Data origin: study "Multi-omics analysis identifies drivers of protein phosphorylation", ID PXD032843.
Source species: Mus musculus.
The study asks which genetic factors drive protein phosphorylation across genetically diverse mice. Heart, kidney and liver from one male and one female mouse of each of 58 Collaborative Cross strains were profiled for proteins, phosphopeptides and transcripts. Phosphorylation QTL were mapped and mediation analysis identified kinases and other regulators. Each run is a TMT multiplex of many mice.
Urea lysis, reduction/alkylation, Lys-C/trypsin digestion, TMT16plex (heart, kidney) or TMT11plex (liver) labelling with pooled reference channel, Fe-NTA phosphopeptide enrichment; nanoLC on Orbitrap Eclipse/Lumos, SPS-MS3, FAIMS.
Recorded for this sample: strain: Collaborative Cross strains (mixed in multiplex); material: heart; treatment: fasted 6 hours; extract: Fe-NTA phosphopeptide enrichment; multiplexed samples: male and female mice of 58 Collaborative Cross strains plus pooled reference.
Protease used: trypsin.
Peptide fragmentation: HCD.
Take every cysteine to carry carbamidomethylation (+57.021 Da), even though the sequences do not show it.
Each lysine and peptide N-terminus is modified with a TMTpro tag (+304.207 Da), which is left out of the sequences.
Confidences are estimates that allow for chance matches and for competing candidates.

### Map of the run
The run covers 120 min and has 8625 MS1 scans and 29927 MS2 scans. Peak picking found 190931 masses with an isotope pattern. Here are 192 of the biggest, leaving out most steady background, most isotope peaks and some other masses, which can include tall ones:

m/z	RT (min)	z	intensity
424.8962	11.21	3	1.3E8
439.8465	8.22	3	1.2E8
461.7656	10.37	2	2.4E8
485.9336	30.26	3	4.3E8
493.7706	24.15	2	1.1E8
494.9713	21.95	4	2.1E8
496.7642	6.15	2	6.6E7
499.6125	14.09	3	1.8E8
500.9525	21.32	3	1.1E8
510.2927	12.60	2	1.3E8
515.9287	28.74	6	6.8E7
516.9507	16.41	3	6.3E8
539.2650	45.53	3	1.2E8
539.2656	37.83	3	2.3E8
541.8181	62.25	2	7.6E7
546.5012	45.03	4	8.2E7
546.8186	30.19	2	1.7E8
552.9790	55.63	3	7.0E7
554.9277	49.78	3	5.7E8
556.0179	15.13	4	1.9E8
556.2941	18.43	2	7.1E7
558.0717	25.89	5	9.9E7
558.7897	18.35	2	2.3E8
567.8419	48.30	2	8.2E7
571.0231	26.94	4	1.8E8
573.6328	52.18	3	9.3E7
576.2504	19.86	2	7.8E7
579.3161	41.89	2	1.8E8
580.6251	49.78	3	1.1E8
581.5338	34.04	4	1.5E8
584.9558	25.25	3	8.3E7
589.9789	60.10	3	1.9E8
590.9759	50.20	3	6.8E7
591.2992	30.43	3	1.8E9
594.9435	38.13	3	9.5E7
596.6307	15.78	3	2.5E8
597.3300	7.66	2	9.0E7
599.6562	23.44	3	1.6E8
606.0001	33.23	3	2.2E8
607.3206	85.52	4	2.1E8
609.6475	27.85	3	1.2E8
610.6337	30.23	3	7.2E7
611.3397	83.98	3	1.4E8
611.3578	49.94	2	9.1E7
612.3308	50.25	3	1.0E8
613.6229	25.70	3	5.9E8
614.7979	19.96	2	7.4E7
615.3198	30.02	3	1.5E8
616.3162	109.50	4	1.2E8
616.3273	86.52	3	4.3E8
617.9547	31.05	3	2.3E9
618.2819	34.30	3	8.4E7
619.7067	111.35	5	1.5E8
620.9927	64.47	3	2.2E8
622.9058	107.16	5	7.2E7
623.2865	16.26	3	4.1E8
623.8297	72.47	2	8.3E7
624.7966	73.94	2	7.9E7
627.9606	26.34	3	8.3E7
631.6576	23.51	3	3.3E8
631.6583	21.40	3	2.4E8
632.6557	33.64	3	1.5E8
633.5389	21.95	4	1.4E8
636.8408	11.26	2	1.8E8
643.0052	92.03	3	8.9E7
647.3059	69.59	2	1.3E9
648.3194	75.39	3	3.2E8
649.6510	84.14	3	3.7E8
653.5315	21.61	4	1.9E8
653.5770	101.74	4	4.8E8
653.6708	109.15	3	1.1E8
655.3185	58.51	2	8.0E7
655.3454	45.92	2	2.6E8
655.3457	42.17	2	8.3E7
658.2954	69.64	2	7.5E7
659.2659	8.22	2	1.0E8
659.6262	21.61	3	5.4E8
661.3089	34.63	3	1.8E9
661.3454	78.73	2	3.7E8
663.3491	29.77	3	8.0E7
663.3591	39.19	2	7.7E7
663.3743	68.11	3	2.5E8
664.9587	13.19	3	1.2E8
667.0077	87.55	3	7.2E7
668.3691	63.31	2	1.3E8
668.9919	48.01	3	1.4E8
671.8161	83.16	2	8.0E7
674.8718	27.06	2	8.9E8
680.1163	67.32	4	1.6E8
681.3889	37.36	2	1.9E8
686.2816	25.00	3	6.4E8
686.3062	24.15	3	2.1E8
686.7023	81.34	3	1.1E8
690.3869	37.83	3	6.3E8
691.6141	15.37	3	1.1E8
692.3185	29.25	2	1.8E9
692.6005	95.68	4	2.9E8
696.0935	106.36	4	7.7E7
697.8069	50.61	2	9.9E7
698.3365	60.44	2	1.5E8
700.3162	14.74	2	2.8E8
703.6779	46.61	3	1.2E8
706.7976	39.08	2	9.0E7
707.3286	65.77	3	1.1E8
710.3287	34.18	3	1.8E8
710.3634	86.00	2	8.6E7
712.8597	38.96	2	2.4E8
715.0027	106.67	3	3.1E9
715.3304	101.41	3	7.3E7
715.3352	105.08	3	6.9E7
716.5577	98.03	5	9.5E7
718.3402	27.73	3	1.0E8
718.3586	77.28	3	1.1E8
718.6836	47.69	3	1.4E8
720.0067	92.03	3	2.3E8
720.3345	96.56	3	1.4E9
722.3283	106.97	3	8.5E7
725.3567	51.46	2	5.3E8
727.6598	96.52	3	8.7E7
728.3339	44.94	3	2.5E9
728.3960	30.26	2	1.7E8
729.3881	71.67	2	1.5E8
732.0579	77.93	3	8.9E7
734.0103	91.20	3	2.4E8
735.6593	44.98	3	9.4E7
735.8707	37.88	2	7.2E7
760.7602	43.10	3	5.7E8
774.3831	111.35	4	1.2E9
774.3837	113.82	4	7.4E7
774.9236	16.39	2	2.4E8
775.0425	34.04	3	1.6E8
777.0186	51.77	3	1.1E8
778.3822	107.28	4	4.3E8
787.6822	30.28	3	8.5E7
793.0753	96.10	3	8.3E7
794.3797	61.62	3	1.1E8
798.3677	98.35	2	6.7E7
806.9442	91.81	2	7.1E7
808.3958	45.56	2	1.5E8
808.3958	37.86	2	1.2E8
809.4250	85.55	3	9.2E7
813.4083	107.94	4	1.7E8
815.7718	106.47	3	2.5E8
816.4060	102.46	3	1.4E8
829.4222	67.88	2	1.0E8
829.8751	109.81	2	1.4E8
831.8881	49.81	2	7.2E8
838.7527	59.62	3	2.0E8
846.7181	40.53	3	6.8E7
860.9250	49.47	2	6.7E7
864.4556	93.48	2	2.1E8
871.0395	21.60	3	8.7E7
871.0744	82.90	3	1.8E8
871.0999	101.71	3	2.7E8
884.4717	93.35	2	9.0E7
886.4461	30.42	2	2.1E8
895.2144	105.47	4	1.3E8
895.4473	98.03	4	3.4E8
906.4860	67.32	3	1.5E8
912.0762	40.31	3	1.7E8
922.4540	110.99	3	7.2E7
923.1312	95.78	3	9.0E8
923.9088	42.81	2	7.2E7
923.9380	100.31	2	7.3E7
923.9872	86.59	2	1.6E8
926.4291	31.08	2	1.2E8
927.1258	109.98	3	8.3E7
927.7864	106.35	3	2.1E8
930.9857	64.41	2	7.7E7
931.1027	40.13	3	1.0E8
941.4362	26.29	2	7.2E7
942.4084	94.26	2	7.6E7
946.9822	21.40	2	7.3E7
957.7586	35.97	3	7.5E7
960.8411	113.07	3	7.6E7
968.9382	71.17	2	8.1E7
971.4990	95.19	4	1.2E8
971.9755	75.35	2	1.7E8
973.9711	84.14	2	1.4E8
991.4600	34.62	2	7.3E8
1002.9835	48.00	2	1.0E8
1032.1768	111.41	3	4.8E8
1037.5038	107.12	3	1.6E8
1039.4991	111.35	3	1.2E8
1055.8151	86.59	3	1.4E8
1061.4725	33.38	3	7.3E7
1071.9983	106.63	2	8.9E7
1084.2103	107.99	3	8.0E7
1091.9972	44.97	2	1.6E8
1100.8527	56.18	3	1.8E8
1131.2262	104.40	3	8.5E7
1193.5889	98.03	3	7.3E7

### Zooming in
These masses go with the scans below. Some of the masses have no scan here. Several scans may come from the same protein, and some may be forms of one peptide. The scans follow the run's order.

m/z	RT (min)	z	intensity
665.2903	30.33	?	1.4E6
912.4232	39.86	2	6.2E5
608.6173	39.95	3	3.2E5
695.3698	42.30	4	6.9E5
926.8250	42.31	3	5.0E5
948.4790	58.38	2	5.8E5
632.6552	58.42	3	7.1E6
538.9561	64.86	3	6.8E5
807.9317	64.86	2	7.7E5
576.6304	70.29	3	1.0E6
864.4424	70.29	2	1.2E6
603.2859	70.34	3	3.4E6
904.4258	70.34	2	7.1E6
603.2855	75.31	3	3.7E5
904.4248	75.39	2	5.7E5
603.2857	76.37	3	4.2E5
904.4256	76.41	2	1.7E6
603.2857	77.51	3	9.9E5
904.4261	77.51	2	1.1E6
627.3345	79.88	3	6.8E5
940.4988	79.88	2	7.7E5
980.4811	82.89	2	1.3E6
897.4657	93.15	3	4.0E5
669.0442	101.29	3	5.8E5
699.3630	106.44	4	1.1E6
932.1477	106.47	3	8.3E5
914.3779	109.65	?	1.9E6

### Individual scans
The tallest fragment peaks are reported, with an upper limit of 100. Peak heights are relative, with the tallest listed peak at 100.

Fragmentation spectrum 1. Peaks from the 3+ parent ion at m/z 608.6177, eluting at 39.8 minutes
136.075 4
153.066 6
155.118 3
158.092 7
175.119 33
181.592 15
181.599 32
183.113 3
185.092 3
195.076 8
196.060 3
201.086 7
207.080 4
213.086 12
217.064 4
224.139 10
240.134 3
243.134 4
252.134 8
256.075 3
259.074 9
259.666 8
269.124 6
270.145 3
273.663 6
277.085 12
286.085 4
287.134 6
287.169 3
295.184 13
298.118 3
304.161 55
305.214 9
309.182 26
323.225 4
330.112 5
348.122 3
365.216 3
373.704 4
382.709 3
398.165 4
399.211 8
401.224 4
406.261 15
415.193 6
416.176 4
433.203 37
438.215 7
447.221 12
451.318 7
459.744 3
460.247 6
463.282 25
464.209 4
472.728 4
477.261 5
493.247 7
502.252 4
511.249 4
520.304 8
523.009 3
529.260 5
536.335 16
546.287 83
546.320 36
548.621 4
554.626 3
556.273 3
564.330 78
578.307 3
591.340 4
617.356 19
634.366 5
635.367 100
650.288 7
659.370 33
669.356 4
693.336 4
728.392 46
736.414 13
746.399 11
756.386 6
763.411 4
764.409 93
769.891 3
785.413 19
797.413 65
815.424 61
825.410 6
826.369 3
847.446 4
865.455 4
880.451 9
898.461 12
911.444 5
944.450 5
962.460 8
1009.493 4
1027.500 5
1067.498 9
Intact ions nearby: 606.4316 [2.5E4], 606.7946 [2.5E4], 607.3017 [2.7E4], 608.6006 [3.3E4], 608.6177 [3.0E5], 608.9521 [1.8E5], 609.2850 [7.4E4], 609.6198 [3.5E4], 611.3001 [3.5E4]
Annotated peaks:
y1 175.12
y2 304.16
y3 433.20
y4 546.29
y5 659.37
y6 826.37
b1 406.26
b2 463.28
b3 564.33
b4 635.37
b5 764.41
b6 911.44
y1-NH3 158.09
y2-NH3 287.13
y3-H2O 415.19
y3-NH3 416.18
y4-NH3 529.26
y6-H3PO4 728.39
y7-H3PO4 815.42
y8-H3PO4 962.46
b3-H2O 546.32
b4-H2O 617.36
b5-H2O 746.40
b6-CH4SO 847.45
b8-H3PO4 1067.50
a3 536.34
a5 736.41
int AE 201.09
int LE 243.13
int EM(ox)-H2O 259.07
int EM(ox) 277.09
int AEM(ox)-H2O 330.11
int AEM(ox) 348.12
whole tag 305.21
Candidates:
1. TGTAEM(ox)SS(ph)ILEER - high, 98%
From: ATP synthase F(1) complex subunit alpha, mitochondrial (Atp5f1a, Q03265)

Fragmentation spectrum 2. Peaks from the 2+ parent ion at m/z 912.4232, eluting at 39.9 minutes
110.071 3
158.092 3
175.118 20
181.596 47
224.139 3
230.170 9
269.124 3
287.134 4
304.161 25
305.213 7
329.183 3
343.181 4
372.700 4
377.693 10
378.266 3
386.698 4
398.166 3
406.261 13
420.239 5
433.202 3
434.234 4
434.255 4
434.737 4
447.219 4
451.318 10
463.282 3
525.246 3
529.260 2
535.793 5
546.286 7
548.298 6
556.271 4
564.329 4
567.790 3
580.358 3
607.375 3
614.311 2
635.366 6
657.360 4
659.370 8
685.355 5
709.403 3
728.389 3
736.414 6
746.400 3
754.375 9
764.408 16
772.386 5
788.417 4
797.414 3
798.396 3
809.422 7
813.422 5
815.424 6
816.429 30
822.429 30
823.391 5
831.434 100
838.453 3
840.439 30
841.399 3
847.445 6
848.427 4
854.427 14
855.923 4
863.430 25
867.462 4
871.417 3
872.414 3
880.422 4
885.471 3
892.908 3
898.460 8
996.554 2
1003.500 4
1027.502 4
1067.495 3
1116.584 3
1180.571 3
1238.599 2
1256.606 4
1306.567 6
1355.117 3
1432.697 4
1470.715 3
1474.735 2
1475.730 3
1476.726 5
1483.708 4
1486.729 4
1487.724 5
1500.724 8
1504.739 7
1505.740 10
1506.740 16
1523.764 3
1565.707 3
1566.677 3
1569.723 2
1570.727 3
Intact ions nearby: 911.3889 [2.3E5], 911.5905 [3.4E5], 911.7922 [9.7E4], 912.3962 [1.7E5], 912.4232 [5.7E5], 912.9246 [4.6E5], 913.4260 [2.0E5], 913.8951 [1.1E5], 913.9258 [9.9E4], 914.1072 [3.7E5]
Same neutral mass as scan 1, in a different charge state and at about the same time. A modification may sit on another residue here, which would move the fragments between the two sites. Recurring here: that scan's b3, b4, b5, y1, y2, y3, y4 and y5.
Annotated peaks:
y1 175.12
y2 304.16
y3 433.20
y4 546.29
y5 659.37
y6 746.40
b1 406.26
b2 463.28
b3 564.33
b4 635.37
b5 764.41
y1-NH3 158.09
y2-NH3 287.13
y4-NH3 529.26
y6-H2O 728.39
y7-H3PO4 815.42
b6-CH4SO 847.45
b8-H3PO4 1067.50
b9-H3PO4 1180.57
a1 378.27
a4 607.38
a5 736.41
prec-H3PO4^2 863.43
prec-CH4SO^2 880.42
whole tag 305.21
Candidates:
1. TGTAEM(ox)S(ph)SILEER - low, 50%
2. TGTAEM(ox)SS(ph)ILEER - low, 50%
The doubt is over which residue is modified.
From: ATP synthase F(1) complex subunit alpha, mitochondrial (Atp5f1a, Q03265)

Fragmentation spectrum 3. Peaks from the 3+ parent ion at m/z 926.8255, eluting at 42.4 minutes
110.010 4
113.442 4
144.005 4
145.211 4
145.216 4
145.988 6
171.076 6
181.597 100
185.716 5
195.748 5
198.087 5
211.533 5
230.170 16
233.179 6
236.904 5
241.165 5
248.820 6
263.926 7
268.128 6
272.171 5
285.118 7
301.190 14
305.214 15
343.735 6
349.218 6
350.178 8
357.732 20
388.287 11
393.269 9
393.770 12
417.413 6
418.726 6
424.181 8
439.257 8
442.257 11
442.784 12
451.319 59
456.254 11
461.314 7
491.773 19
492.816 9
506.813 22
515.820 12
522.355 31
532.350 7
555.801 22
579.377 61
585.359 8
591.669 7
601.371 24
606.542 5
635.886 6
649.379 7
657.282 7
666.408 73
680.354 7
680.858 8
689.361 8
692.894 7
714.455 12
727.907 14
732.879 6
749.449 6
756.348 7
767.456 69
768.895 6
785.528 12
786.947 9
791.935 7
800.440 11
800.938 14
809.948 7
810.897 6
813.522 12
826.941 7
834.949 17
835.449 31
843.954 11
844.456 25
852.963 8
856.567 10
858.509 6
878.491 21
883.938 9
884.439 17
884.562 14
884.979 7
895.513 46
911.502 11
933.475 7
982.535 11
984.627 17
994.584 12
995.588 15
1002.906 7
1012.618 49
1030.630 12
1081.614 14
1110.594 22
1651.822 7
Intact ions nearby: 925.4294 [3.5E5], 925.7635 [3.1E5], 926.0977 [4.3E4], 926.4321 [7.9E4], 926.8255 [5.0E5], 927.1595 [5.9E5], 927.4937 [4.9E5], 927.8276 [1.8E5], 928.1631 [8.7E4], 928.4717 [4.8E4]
Annotated peaks:
y1 451.32
y2 522.36
y3 579.38
y4 666.41
y5 767.46
y6 895.51
y7 994.58
y8 1081.61
b1 461.31
b2 532.35
b3^2 350.18
b5 911.50
b5^2 456.25
b6 982.54
b6^2 491.77
b7 1110.59
b7^2 555.80
y4-NH3 649.38
y5-H2O 749.45
y6-NH3 878.49
y6-H2O^2 439.26
b3-H3PO4 601.37
b3-H3PO4^2 301.19
b4-H3PO4 714.46
b4-H3PO4^2 357.73
b5-H3PO4 813.52
b6-H3PO4 884.56
b6-H3PO4^2 442.78
b7-H3PO4 1012.62
b7-H3PO4^2 506.81
b10-H2O^2 689.36
b11-H3PO4^2 692.89
b11-H2O^2 732.88
b13-H3PO4^2 800.44
b14-H3PO4^2 843.95
b14-H2O^2 883.94
b15-H2O^2 933.48
whole tag 305.21
b13-H3PO4^2 iso1 800.94
b14-H2O^2 iso1 884.44
y7 iso1 995.59
Candidates:
1. RAS(ph)LVAQPSTSSQSVQTSGAK - high, 99%
From: SAYSvFN domain-containing protein 1 (Saysd1, Q8K190)

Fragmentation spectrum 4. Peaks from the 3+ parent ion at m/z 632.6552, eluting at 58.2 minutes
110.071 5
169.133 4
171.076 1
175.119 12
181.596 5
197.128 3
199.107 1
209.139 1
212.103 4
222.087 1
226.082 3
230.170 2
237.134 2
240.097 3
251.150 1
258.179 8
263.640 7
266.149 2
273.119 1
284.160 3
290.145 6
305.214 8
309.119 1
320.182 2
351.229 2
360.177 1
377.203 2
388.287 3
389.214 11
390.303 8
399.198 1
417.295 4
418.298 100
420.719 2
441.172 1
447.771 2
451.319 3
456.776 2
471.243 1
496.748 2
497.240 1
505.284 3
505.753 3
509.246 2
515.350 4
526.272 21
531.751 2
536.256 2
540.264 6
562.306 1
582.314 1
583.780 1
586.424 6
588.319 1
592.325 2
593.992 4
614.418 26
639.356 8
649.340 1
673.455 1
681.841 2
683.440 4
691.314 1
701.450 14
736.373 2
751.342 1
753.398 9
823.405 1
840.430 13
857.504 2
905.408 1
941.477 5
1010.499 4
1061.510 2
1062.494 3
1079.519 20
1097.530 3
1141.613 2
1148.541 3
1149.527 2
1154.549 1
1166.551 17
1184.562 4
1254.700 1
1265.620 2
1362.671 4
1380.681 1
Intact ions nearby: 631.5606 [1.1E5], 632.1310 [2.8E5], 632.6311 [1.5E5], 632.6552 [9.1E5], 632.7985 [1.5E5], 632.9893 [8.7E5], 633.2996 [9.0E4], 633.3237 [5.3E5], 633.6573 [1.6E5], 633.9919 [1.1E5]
Annotated peaks:
y1 175.12
y2 290.15
y3 389.21
y4 526.27
y4^2 263.64
y5 639.36
y5^2 320.18
y6 753.40
y6^2 377.20
y7 840.43
y7^2 420.72
y8 941.48
y8^2 471.24
y12^2 691.31
b1 418.30
b2 515.35
b3 614.42
b4 701.45
y2-NH3 273.12
y4-NH3 509.25
y6-NH3 736.37
y7-NH3 823.41
y9-H3PO4 1010.50
y9-H3PO4^2 505.75
y10-H3PO4 1097.53
y11-H3PO4 1184.56
y13-H3PO4 1380.68
b4-H2O 683.44
b6-H3PO4 857.50
a1 390.30
a3 586.42
a4 673.46
int PV-CO 169.13
int PV 197.13
int HV-CO 209.14
int HV 237.13
int LH 251.15
int PVS-H2O 266.15
int PVS 284.16
H immonium 110.07
whole tag 305.21
Candidates:
1. LPVSSS(ph)TSNLHVDR - high, 98%
From: Tetratricopeptide repeat protein 7B (Ttc7b, E9Q6P5)

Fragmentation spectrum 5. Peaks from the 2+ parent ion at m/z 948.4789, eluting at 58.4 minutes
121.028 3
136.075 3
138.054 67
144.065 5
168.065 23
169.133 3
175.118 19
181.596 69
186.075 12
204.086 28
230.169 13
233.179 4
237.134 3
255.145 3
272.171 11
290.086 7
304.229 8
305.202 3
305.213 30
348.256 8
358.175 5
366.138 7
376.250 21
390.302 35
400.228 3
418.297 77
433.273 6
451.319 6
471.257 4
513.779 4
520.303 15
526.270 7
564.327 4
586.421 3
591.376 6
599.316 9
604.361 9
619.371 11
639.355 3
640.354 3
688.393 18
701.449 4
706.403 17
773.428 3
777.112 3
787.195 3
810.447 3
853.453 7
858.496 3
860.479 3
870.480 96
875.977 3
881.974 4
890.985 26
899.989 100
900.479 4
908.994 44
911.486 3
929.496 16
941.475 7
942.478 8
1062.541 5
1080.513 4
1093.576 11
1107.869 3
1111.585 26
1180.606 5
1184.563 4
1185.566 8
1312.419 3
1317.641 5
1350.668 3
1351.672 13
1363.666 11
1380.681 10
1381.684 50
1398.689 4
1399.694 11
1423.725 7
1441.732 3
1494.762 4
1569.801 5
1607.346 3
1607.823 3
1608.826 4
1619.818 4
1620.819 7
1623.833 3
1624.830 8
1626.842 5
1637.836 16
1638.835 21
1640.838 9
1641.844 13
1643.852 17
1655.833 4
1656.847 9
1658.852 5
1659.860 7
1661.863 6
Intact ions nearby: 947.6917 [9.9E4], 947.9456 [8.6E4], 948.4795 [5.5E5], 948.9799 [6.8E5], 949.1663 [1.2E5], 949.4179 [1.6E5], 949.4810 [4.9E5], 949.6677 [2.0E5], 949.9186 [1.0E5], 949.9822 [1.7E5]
The same neutral mass as scan 4, in a different charge state and at about the same time. A modification may sit on another residue here, which would move the fragments between the two sites. The peaks in common include that scan's b1, b4, y1, y4, y5 and y8.
Annotated peaks:
y1 175.12
y4 526.27
y5 639.36
y8 941.48
b1 418.30
b4 701.45
y11-H3PO4 1184.56
y13-H3PO4 1380.68
a1 390.30
a3 586.42
whole tag 305.21
y8 iso1 942.48
Candidates:
1. LPVSS(ph)STSNLHVDR - low, 50%
2. LPVSSS(ph)TSNLHVDR - very low, 35%
The doubt is over which residue is modified.
From: Tetratricopeptide repeat protein 7B (Ttc7b, E9Q6P5)

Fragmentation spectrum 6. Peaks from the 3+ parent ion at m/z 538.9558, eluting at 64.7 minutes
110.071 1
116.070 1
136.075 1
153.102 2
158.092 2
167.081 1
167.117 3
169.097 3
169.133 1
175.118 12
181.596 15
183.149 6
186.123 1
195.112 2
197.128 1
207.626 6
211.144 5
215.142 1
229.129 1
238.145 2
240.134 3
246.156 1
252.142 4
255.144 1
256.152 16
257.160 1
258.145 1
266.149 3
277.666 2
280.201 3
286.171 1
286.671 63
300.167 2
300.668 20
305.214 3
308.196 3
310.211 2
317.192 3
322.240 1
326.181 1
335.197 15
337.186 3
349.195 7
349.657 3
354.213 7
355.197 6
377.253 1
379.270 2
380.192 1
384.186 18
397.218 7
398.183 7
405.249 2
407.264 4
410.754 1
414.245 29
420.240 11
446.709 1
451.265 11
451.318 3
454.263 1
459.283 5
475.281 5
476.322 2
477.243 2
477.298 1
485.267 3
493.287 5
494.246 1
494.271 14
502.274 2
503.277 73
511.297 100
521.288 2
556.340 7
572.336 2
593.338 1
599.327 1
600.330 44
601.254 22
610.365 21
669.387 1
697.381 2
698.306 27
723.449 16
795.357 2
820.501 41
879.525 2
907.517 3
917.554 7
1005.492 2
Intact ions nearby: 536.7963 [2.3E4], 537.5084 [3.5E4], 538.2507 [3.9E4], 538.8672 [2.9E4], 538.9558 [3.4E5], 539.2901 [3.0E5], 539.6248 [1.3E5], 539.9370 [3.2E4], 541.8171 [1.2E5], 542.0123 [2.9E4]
Annotated peaks:
y1 175.12
y2 246.16
y3 317.19
y4 414.25
y4^2 207.63
y5 511.30
y5^2 256.15
y6 610.37
y7 723.45
y8 820.50
y8^2 410.75
y9 917.55
y9^2 459.28
b1 420.24
b2 601.25
b3 698.31
b4 795.36
b6 1005.49
y1-NH3 158.09
y2-NH3 229.13
y3-NH3 300.17
y4-NH3 397.22
y5-NH3 494.27
y6-NH3 593.34
b2-H3PO4 503.28
b3-H3PO4 600.33
b4-H3PO4 697.38
b6-H3PO4 907.52
int PP-CO 167.12
int PA 169.10
int VP-CO 169.13
int PL-CO 183.15
int PP 195.11
int VP 197.13
int PL 211.14
int PAA 240.13
int PPA 266.15
int PPL 308.20
int PLV 310.21
int PPAA 337.19
int PPPL 405.25
int PPLV 407.26
whole tag 305.21
Candidates:
1. DT(ph)PPPLVPPAAR - high, 99%
From: Methylosome protein WDR77 (Wdr77, Q99J09)

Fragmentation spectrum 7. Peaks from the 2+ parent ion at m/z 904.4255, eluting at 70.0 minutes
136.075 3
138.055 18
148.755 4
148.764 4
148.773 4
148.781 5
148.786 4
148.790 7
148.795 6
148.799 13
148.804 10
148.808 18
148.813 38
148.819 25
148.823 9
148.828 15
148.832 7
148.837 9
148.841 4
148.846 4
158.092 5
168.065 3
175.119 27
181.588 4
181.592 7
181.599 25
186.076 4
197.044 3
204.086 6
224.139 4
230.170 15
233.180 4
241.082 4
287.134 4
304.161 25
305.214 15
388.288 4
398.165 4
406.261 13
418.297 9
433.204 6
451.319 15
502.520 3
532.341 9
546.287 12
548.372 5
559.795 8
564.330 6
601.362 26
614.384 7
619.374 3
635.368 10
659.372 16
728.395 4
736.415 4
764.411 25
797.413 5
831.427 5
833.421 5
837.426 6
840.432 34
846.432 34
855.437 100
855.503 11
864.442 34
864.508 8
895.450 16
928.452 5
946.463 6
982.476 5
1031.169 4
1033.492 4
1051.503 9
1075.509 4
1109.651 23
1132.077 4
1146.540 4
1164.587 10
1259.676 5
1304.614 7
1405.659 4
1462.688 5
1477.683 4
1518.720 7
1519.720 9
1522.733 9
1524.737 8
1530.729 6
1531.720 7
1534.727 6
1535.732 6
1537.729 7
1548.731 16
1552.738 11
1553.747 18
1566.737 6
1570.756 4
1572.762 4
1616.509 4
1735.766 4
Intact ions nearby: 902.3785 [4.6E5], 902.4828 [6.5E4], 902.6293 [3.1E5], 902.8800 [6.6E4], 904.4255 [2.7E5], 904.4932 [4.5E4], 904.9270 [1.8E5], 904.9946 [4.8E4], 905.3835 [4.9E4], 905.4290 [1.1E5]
Relative to scan 1, this peptide measures about 15.99 Da lighter. Recurring here: scan 1's b3, b4, b5, y1, y2, y3, y4 and y5. Moved by the same mass: that scan's b6 to 895.45.
Annotated peaks:
y1 175.12
y2 304.16
y3 433.20
y4 546.29
y5 659.37
b1 406.26
b3 564.33
b4 635.37
b5 764.41
b6 895.45
b7 982.48
y1-NH3 158.09
y2-NH3 287.13
y6-H3PO4 728.40
y8-H3PO4 946.46
y9-H3PO4 1075.51
y10-H3PO4 1146.54
y12-H3PO4 1304.61
b8-H3PO4 1051.50
b9-H3PO4 1164.59
a5 736.42
prec-H3PO4^2 855.44
whole tag 305.21
Candidates:
1. TGTAEMSS(ph)ILEER - high, 98%
From: ATP synthase F(1) complex subunit alpha, mitochondrial (Atp5f1a, Q03265)

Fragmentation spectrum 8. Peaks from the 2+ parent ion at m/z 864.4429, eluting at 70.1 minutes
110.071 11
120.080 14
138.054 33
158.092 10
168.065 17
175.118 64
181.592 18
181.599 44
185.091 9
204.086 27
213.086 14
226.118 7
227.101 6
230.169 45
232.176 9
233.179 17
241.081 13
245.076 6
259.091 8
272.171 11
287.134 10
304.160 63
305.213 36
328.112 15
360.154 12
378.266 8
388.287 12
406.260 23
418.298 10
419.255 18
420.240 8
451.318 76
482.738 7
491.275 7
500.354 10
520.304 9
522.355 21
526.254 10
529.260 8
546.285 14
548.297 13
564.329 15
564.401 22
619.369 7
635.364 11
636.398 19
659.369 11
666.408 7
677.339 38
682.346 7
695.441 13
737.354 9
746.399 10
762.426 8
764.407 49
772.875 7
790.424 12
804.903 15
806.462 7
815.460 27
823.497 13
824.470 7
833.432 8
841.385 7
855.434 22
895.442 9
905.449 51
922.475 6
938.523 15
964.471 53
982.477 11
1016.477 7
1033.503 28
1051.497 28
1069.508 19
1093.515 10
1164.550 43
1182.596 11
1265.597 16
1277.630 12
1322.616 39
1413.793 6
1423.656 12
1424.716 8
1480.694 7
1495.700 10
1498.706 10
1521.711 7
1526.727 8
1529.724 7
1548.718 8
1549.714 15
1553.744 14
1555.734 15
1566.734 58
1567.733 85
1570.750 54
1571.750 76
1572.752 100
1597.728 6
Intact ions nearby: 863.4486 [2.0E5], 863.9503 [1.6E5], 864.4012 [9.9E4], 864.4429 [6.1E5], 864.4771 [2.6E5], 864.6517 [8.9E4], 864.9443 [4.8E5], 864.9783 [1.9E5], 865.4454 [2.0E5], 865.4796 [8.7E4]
Relative to scan 7, the neutral mass is about 79.97 Da lighter. Recurring here: scan 7's b4, b5, b6, b7, y1, y2, y4 and y5.
Annotated peaks:
y1 175.12
y2 304.16
y4 546.29
y5 659.37
y6 746.40
y7 833.43
y8 964.47
y8^2 482.74
y9 1093.52
y10 1164.55
y11 1265.60
y12 1322.62
b1 406.26
b3 564.33
b4 635.36
b5 764.41
b6 895.44
b7 982.48
b8 1069.51
b9 1182.60
b11 1424.72
y1-NH3 158.09
y2-NH3 287.13
y4-NH3 529.26
b8-H2O 1051.50
a1 378.27
prec-H2O^2 855.43
whole tag 305.21
Candidates:
1. TGTAEMSSILEER - high, 99%
From: ATP synthase F(1) complex subunit alpha, mitochondrial (Atp5f1a, Q03265)

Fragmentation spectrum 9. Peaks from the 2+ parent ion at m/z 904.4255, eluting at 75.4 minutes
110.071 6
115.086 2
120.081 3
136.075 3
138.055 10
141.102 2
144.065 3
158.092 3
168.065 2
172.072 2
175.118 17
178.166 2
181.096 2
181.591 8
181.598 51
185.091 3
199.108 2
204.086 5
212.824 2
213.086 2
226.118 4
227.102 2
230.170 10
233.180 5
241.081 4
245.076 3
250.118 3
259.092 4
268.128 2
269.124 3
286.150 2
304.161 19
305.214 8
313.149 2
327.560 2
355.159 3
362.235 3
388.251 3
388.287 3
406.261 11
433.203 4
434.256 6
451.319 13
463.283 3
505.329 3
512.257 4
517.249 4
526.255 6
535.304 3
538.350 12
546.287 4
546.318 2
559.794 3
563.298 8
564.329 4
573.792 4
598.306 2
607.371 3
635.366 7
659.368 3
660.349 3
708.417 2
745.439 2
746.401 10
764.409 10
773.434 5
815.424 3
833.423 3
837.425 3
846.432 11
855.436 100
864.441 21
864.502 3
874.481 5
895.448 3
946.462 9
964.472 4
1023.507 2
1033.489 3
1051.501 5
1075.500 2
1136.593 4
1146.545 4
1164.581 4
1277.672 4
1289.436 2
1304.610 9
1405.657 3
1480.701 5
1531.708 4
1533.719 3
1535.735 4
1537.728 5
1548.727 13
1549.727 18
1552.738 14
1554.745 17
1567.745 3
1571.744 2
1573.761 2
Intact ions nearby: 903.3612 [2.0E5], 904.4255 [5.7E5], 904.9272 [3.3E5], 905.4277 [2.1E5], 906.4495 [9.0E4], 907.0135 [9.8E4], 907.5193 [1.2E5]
The same precursor as scan 7, but 5 min later. A modification may sit on another residue here, which would move the fragments between the two sites. Shared peaks include scan 7's b4, b5, b6, y1, y2, y3, y4 and y5.
Annotated peaks:
y1 175.12
y2 304.16
y3 433.20
y4 546.29
y5 659.37
y6 746.40
b1 406.26
b2 463.28
b3 564.33
b4 635.37
b5 764.41
b6 895.45
y1-NH3 158.09
y2-H2O 286.15
y7-H3PO4 815.42
y8-H3PO4 946.46
y9-H3PO4 1075.50
y10-H3PO4 1146.55
y12-H3PO4 1304.61
b3-H2O 546.32
b7-H3PO4 964.47
b8-H3PO4 1051.50
b9-H3PO4 1164.58
b10-H3PO4 1277.67
a4 607.37
prec-H3PO4^2 855.44
whole tag 305.21
Candidates:
1. TGTAEMS(ph)SILEER - fairly high, 95%
From: ATP synthase F(1) complex subunit alpha, mitochondrial (Atp5f1a, Q03265)

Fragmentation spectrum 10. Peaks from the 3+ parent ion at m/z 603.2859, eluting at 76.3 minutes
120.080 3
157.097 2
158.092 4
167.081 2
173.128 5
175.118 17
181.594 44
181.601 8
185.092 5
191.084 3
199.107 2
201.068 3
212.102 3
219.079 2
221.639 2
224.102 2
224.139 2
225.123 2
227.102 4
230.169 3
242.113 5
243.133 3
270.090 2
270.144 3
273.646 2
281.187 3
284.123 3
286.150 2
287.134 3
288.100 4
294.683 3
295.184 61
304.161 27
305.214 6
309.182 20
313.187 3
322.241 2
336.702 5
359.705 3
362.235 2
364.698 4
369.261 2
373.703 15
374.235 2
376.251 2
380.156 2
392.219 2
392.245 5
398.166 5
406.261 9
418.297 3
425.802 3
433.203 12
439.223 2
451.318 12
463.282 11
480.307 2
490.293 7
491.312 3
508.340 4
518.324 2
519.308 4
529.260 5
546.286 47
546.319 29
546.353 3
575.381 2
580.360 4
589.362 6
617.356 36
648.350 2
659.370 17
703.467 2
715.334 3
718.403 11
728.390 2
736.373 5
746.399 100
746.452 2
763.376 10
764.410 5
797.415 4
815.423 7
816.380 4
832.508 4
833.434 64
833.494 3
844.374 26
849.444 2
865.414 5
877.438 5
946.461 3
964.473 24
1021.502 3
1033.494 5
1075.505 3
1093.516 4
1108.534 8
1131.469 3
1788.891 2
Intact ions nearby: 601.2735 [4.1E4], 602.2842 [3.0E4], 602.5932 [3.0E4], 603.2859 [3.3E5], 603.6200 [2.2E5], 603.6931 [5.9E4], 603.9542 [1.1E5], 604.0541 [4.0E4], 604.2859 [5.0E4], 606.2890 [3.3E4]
The same neutral mass as scan 7, at another charge, but 6 min later. A modification may sit on another residue here, which would move the fragments between the two sites. The peaks in common include scan 7's b1, y1, y2, y3, y4 and y5.
Annotated peaks:
y1 175.12
y2 304.16
y3 433.20
y4 546.29
y4^2 273.65
y5 659.37
y6 746.40
y6^2 373.70
y7 833.43
y8 964.47
y9 1093.52
b1 406.26
b2 463.28
b4 715.33
b5 844.37
y1-NH3 158.09
y2-H2O 286.15
y2-NH3 287.13
y4-NH3 529.26
y6-H2O 728.39
y6-H2O^2 364.70
y7-H2O 815.42
y8-H2O 946.46
y9-H2O 1075.51
b3-H3PO4 546.32
b4-H3PO4 617.36
b6-H3PO4 877.44
b8-H2O 1131.47
a5 816.38
int MS-CO 191.08
int MS-H2O 201.07
int MS 219.08
int LE-H2O 225.12
int LE 243.13
whole tag 305.21
Candidates:
1. TGT(ph)AEMSSILEER - high, 99%
From: ATP synthase F(1) complex subunit alpha, mitochondrial (Atp5f1a, Q03265)

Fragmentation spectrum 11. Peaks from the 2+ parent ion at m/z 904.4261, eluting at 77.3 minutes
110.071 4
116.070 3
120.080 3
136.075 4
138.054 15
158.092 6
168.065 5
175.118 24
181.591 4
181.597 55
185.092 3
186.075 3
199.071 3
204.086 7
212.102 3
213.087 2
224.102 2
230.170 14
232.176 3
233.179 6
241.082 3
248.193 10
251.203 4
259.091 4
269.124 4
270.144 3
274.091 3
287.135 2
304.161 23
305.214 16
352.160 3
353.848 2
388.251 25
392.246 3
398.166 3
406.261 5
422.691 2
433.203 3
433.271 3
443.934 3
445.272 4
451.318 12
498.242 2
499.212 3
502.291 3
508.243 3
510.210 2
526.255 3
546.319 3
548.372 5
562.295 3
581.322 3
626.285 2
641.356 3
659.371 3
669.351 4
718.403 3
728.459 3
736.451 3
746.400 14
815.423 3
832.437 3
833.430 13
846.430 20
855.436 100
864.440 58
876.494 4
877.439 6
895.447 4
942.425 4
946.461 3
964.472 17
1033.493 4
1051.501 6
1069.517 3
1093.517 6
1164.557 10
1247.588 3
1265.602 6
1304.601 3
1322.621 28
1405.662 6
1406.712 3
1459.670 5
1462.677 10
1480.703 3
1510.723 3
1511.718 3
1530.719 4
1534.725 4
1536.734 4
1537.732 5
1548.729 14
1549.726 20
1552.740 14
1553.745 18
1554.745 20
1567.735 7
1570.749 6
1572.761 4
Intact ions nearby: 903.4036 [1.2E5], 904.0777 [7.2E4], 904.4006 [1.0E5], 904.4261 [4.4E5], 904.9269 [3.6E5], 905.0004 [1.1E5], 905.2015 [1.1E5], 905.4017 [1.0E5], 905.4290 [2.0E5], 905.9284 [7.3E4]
The same precursor as scan 7, but 7 min later. A modification may sit on another residue here, which would move the fragments between the two sites. Recurring here: that scan's y1, y2, y3 and y5.
Annotated peaks:
y1 175.12
y2 304.16
y3 433.20
y5 659.37
y6 746.40
y7 833.43
y8 964.47
y9 1093.52
y10 1164.56
y11 1265.60
y12 1322.62
y1-NH3 158.09
y2-NH3 287.14
y5-H2O 641.36
y7-H2O 815.42
y8-H2O 946.46
y11-H2O 1247.59
y12-H2O 1304.60
b2-H3PO4 445.27
b3-H3PO4 546.32
b3-H2O 626.29
b6-H3PO4 877.44
b8-H3PO4 1051.50
b11-H3PO4 1406.71
prec-H3PO4^2 855.44
whole tag 305.21
Candidates:
1. T(ph)GTAEMSSILEER - high, 98%
From: ATP synthase F(1) complex subunit alpha, mitochondrial (Atp5f1a, Q03265)

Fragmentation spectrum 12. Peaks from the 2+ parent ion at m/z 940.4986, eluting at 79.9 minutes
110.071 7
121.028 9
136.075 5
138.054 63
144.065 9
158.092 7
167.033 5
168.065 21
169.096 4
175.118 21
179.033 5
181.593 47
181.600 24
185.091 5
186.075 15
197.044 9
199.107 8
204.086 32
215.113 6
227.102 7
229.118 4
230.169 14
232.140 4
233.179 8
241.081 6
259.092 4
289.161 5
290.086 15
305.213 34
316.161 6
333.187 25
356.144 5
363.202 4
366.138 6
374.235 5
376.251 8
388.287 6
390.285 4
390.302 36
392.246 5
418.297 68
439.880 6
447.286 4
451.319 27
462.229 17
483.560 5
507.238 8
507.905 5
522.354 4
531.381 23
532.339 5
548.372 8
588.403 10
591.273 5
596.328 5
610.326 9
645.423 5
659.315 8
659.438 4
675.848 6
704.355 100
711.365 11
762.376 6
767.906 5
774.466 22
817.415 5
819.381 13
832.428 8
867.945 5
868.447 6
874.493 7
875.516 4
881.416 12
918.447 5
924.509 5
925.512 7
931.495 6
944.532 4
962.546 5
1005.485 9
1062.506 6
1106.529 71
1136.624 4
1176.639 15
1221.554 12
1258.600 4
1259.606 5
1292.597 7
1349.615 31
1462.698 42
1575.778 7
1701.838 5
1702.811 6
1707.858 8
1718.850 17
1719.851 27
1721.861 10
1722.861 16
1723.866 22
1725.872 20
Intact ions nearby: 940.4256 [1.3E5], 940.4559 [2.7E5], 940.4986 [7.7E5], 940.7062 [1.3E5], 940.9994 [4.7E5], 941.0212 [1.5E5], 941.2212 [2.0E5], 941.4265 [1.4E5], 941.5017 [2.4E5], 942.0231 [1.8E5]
Annotated peaks:
y1 175.12
y2 232.14
y3 333.19
y4 462.23
y5 591.27
y6 704.36
y7 819.38
y8 918.45
y9 1005.49
y10 1106.53
y11 1221.55
y12 1292.60
y13 1349.62
y14 1462.70
b1 418.30
b2 531.38
b3 588.40
b4 659.44
b5 774.47
b6 875.52
b7 962.55
b9 1176.64
y1-NH3 158.09
y2-NH3 215.11
y3-NH3 316.16
b7-H2O 944.53
a1 390.30
prec-H2O^2 931.50
int DL 229.12
int EE-H2O 241.08
int EE 259.09
whole tag 305.21
Candidates:
1. ILGADTSVDLEETGR - high, 99%
From: ATP synthase F(1) complex subunit alpha, mitochondrial (Atp5f1a, Q03265)

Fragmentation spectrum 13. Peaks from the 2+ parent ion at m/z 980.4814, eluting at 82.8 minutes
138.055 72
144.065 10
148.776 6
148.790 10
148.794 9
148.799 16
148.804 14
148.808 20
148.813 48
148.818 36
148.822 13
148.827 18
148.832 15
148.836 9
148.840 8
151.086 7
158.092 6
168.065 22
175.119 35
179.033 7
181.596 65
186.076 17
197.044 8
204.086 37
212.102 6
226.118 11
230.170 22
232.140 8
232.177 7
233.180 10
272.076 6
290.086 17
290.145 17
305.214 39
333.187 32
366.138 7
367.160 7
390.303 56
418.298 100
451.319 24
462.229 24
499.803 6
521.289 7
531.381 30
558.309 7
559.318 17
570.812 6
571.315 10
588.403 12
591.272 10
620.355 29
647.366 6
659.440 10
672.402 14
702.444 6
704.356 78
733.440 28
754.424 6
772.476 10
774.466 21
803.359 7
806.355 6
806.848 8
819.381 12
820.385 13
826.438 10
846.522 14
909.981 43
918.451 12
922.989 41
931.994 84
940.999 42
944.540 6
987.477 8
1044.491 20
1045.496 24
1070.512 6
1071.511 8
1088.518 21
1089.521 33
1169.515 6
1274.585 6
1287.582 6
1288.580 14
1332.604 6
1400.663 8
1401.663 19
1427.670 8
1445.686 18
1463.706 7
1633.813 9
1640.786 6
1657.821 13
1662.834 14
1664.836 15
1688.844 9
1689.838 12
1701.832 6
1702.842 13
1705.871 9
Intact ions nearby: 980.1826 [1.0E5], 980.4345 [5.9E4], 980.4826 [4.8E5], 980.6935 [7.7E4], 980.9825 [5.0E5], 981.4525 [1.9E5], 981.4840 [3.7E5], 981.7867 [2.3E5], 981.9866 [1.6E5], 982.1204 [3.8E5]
Against scan 12, the neutral mass is about 79.97 Da heavier. The peaks in common include that scan's y1, y2, y3, y4, y5, y6, y7 and y8.
Annotated peaks:
y1 175.12
y2 232.14
y3 333.19
y4 462.23
y5 591.27
y6 704.36
y7 819.38
y8 918.45
b1 418.30
b2 531.38
b3 588.40
b4 659.44
b5 774.47
y1-NH3 158.09
y9-H3PO4 987.48
y10-H3PO4 1088.52
y12-H3PO4 1274.59
b7-H3PO4 944.54
a1 390.30
whole tag 305.21
Candidates:
1. ILGADTS(ph)VDLEETGR - medium, 70%
2. ILGADT(ph)SVDLEETGR - very low, 25%
The doubt is over which residue is modified.
From: ATP synthase F(1) complex subunit alpha, mitochondrial (Atp5f1a, Q03265)

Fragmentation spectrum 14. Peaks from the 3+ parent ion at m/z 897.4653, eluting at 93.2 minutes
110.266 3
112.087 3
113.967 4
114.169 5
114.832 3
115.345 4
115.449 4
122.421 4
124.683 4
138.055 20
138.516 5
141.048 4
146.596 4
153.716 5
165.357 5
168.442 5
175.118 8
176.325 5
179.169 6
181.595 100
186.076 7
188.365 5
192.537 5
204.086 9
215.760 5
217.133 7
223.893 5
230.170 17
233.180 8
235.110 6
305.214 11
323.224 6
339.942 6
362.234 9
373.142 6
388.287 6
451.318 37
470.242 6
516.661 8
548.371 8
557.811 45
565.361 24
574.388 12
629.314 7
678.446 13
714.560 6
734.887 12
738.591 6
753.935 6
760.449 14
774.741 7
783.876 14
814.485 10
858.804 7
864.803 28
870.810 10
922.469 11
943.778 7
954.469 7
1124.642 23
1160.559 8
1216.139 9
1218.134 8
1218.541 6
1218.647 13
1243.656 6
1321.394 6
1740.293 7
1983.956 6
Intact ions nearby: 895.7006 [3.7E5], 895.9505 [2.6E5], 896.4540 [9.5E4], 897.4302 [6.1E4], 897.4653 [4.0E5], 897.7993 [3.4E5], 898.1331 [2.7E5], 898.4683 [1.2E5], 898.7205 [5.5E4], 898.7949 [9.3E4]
Annotated peaks:
y1 451.32
y2 565.36
y3 678.45
y7 1124.64
b1 362.23
b3 574.39
b5 760.45
b11^2 783.88
b8-H3PO4^2 557.81
b11-H3PO4^2 734.89
b14-H3PO4^2 922.47
prec-H3PO4^3 864.80
R-NH3 immonium 112.09
whole tag 305.21
Candidates:
1. GVLADRES(ph)PEQPFMALNK - high, 99%
From: Caspase recruitment domain-containing protein 9 (Card9, A2AIV8)

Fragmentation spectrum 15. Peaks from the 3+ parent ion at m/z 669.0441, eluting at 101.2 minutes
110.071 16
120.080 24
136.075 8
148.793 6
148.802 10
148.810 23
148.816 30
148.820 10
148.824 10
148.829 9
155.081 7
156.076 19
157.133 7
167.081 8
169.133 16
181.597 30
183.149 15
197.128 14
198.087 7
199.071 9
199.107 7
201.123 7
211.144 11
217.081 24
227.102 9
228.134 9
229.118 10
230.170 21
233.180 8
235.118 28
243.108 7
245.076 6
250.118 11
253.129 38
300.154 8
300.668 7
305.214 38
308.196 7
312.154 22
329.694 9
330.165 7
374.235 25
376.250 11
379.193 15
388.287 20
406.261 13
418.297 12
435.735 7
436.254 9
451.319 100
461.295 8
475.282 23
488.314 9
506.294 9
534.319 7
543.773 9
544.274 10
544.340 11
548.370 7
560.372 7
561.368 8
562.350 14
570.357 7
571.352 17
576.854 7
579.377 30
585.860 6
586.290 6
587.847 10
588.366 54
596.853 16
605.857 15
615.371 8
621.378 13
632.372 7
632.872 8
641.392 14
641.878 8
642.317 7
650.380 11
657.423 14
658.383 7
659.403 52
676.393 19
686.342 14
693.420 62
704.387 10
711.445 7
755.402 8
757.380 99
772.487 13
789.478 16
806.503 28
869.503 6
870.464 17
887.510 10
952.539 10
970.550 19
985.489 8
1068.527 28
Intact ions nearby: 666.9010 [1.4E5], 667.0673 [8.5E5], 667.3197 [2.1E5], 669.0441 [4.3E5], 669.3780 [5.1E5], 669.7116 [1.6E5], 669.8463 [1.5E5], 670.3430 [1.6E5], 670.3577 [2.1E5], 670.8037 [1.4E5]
Annotated peaks:
y1 451.32
y2 579.38
y3 693.42
y4 806.50
b1 406.26
b3 686.34
b4 757.38
b5 870.46
b6 985.49
y2-H2O 561.37
y2-NH3 562.35
y3-NH3 676.39
y4-NH3 789.48
b2-H3PO4 475.28
b3-H3PO4 588.37
b4-H3PO4 659.40
b5-H3PO4 772.49
b6-H3PO4 887.51
b7-H2O 1068.53
int AID 300.15
int IDT-H2O 312.15
int IDT 330.17
whole tag 305.21
Candidates:
1. TS(ph)IAIDTIINQK - high, 98%
From: ATP synthase F(1) complex subunit alpha, mitochondrial (Atp5f1a, Q03265)

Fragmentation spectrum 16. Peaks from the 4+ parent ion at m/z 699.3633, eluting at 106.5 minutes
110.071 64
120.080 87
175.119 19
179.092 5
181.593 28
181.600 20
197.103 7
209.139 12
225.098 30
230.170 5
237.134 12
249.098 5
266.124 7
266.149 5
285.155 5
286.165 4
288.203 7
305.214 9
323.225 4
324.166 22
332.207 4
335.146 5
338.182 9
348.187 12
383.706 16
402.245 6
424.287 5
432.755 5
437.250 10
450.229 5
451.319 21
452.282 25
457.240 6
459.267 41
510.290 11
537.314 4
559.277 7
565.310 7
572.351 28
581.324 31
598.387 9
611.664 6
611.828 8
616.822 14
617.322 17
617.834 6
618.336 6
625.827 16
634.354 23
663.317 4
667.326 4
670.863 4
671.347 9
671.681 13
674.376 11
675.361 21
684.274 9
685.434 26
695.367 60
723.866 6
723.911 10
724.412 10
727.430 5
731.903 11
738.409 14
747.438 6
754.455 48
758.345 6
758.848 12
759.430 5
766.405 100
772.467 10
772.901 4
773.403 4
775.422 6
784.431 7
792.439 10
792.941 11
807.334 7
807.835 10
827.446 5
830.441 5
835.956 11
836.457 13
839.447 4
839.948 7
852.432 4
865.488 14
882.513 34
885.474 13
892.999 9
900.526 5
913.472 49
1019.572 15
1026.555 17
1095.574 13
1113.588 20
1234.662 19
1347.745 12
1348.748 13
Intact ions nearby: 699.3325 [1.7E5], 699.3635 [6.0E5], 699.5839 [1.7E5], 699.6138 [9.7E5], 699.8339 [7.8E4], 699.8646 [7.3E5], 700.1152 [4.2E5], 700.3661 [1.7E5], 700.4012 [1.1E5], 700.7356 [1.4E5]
Annotated peaks:
y1 175.12
y2 288.20
y3 402.25
y4 459.27
y5 572.35
y6 685.43
y7 852.43
y9^2 559.28
y13^2 772.90
b1 452.28
b2 581.32
b3 695.37
b4 766.41
b5 913.47
b6 1026.56
b7 1113.59
b8^2 625.83
b9^2 675.36
b10^2 731.90
b11^2 775.42
b12^2 839.45
y7-H3PO4 754.46
y8-H3PO4 882.51
y9-H3PO4 1019.57
y9-H3PO4^2 510.29
y11-H3PO4 1234.66
y11-H3PO4^2 617.83
y12-H3PO4 1347.75
y12-H3PO4^2 674.38
y13-H3PO4^2 723.91
y14-H3PO4^2 792.44
y15-H3PO4^2 835.96
b7-H2O 1095.57
b8-H2O^2 616.82
b12-H2O^2 830.44
a1 424.29
a4 738.41
a5 885.47
int SH-CO 197.10
int HV-CO 209.14
int SH 225.10
int HV 237.13
int QH 266.12
int LGN 285.16
int SHV 324.17
int LSH 338.18
int LSHV 437.25
H immonium 110.07
F immonium 120.08
whole tag 305.21
b8-H2O^2 iso1 617.32
y11-H3PO4^2 iso1 618.34
y13-H3PO4^2 iso1 724.41
y13^2 iso1 773.40
y14-H3PO4^2 iso1 792.94
y15-H3PO4^2 iso1 836.46
b12^2 iso1 839.95
y12-H3PO4 iso1 1348.75
Candidates:
1. FENAFLSHVISQHQS(ph)LLGNIR - high, 99%
From: ATP synthase F(1) complex subunit alpha, mitochondrial (Atp5f1a, Q03265)

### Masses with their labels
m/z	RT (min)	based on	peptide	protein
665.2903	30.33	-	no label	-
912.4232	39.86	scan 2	TGTAEM(ox)S(ph)SILEER (site uncertain)	Atp5f1a
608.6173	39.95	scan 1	TGTAEM(ox)SS(ph)ILEER	Atp5f1a
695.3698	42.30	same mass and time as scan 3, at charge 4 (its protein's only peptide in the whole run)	RAS(ph)LVAQPSTSSQSVQTSGAK	Saysd1 (rests on one peptide)
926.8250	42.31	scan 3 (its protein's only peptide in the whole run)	RAS(ph)LVAQPSTSSQSVQTSGAK	Saysd1 (rests on one peptide)
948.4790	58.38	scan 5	LPVSS(ph)STSNLHVDR (site uncertain)	Ttc7b
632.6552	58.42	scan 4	LPVSSS(ph)TSNLHVDR	Ttc7b
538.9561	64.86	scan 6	DT(ph)PPPLVPPAAR	Wdr77
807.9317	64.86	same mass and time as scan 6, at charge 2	DT(ph)PPPLVPPAAR	Wdr77
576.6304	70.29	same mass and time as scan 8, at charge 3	TGTAEMSSILEER	Atp5f1a
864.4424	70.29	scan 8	TGTAEMSSILEER	Atp5f1a
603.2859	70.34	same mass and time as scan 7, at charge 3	TGTAEMSS(ph)ILEER	Atp5f1a
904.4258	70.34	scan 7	TGTAEMSS(ph)ILEER	Atp5f1a
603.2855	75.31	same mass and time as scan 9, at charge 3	TGTAEMS(ph)SILEER	Atp5f1a
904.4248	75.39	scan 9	TGTAEMS(ph)SILEER	Atp5f1a
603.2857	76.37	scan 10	TGT(ph)AEMSSILEER	Atp5f1a
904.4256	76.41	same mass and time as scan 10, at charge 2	TGT(ph)AEMSSILEER	Atp5f1a
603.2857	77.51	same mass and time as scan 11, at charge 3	T(ph)GTAEMSSILEER	Atp5f1a
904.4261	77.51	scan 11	T(ph)GTAEMSSILEER	Atp5f1a
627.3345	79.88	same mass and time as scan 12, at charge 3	ILGADTSVDLEETGR	Atp5f1a
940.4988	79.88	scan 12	ILGADTSVDLEETGR	Atp5f1a
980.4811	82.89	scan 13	ILGADTS(ph)VDLEETGR (site uncertain)	Atp5f1a
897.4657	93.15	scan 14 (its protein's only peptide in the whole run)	GVLADRES(ph)PEQPFMALNK	Card9 (rests on one peptide)
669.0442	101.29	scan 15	TS(ph)IAIDTIINQK	Atp5f1a
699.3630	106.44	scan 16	FENAFLSHVISQHQS(ph)LLGNIR	Atp5f1a
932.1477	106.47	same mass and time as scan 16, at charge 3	FENAFLSHVISQHQS(ph)LLGNIR	Atp5f1a
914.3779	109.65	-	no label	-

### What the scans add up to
- Scans 1, 2, 7, 8, 9, 10, 11, 12, 13, 15 and 16: 4 peptides of ATP synthase F(1) complex subunit alpha, mitochondrial (Atp5f1a, Q03265). These scans cover residues 46-73, 219-230 and 507-527 of its 553 residues.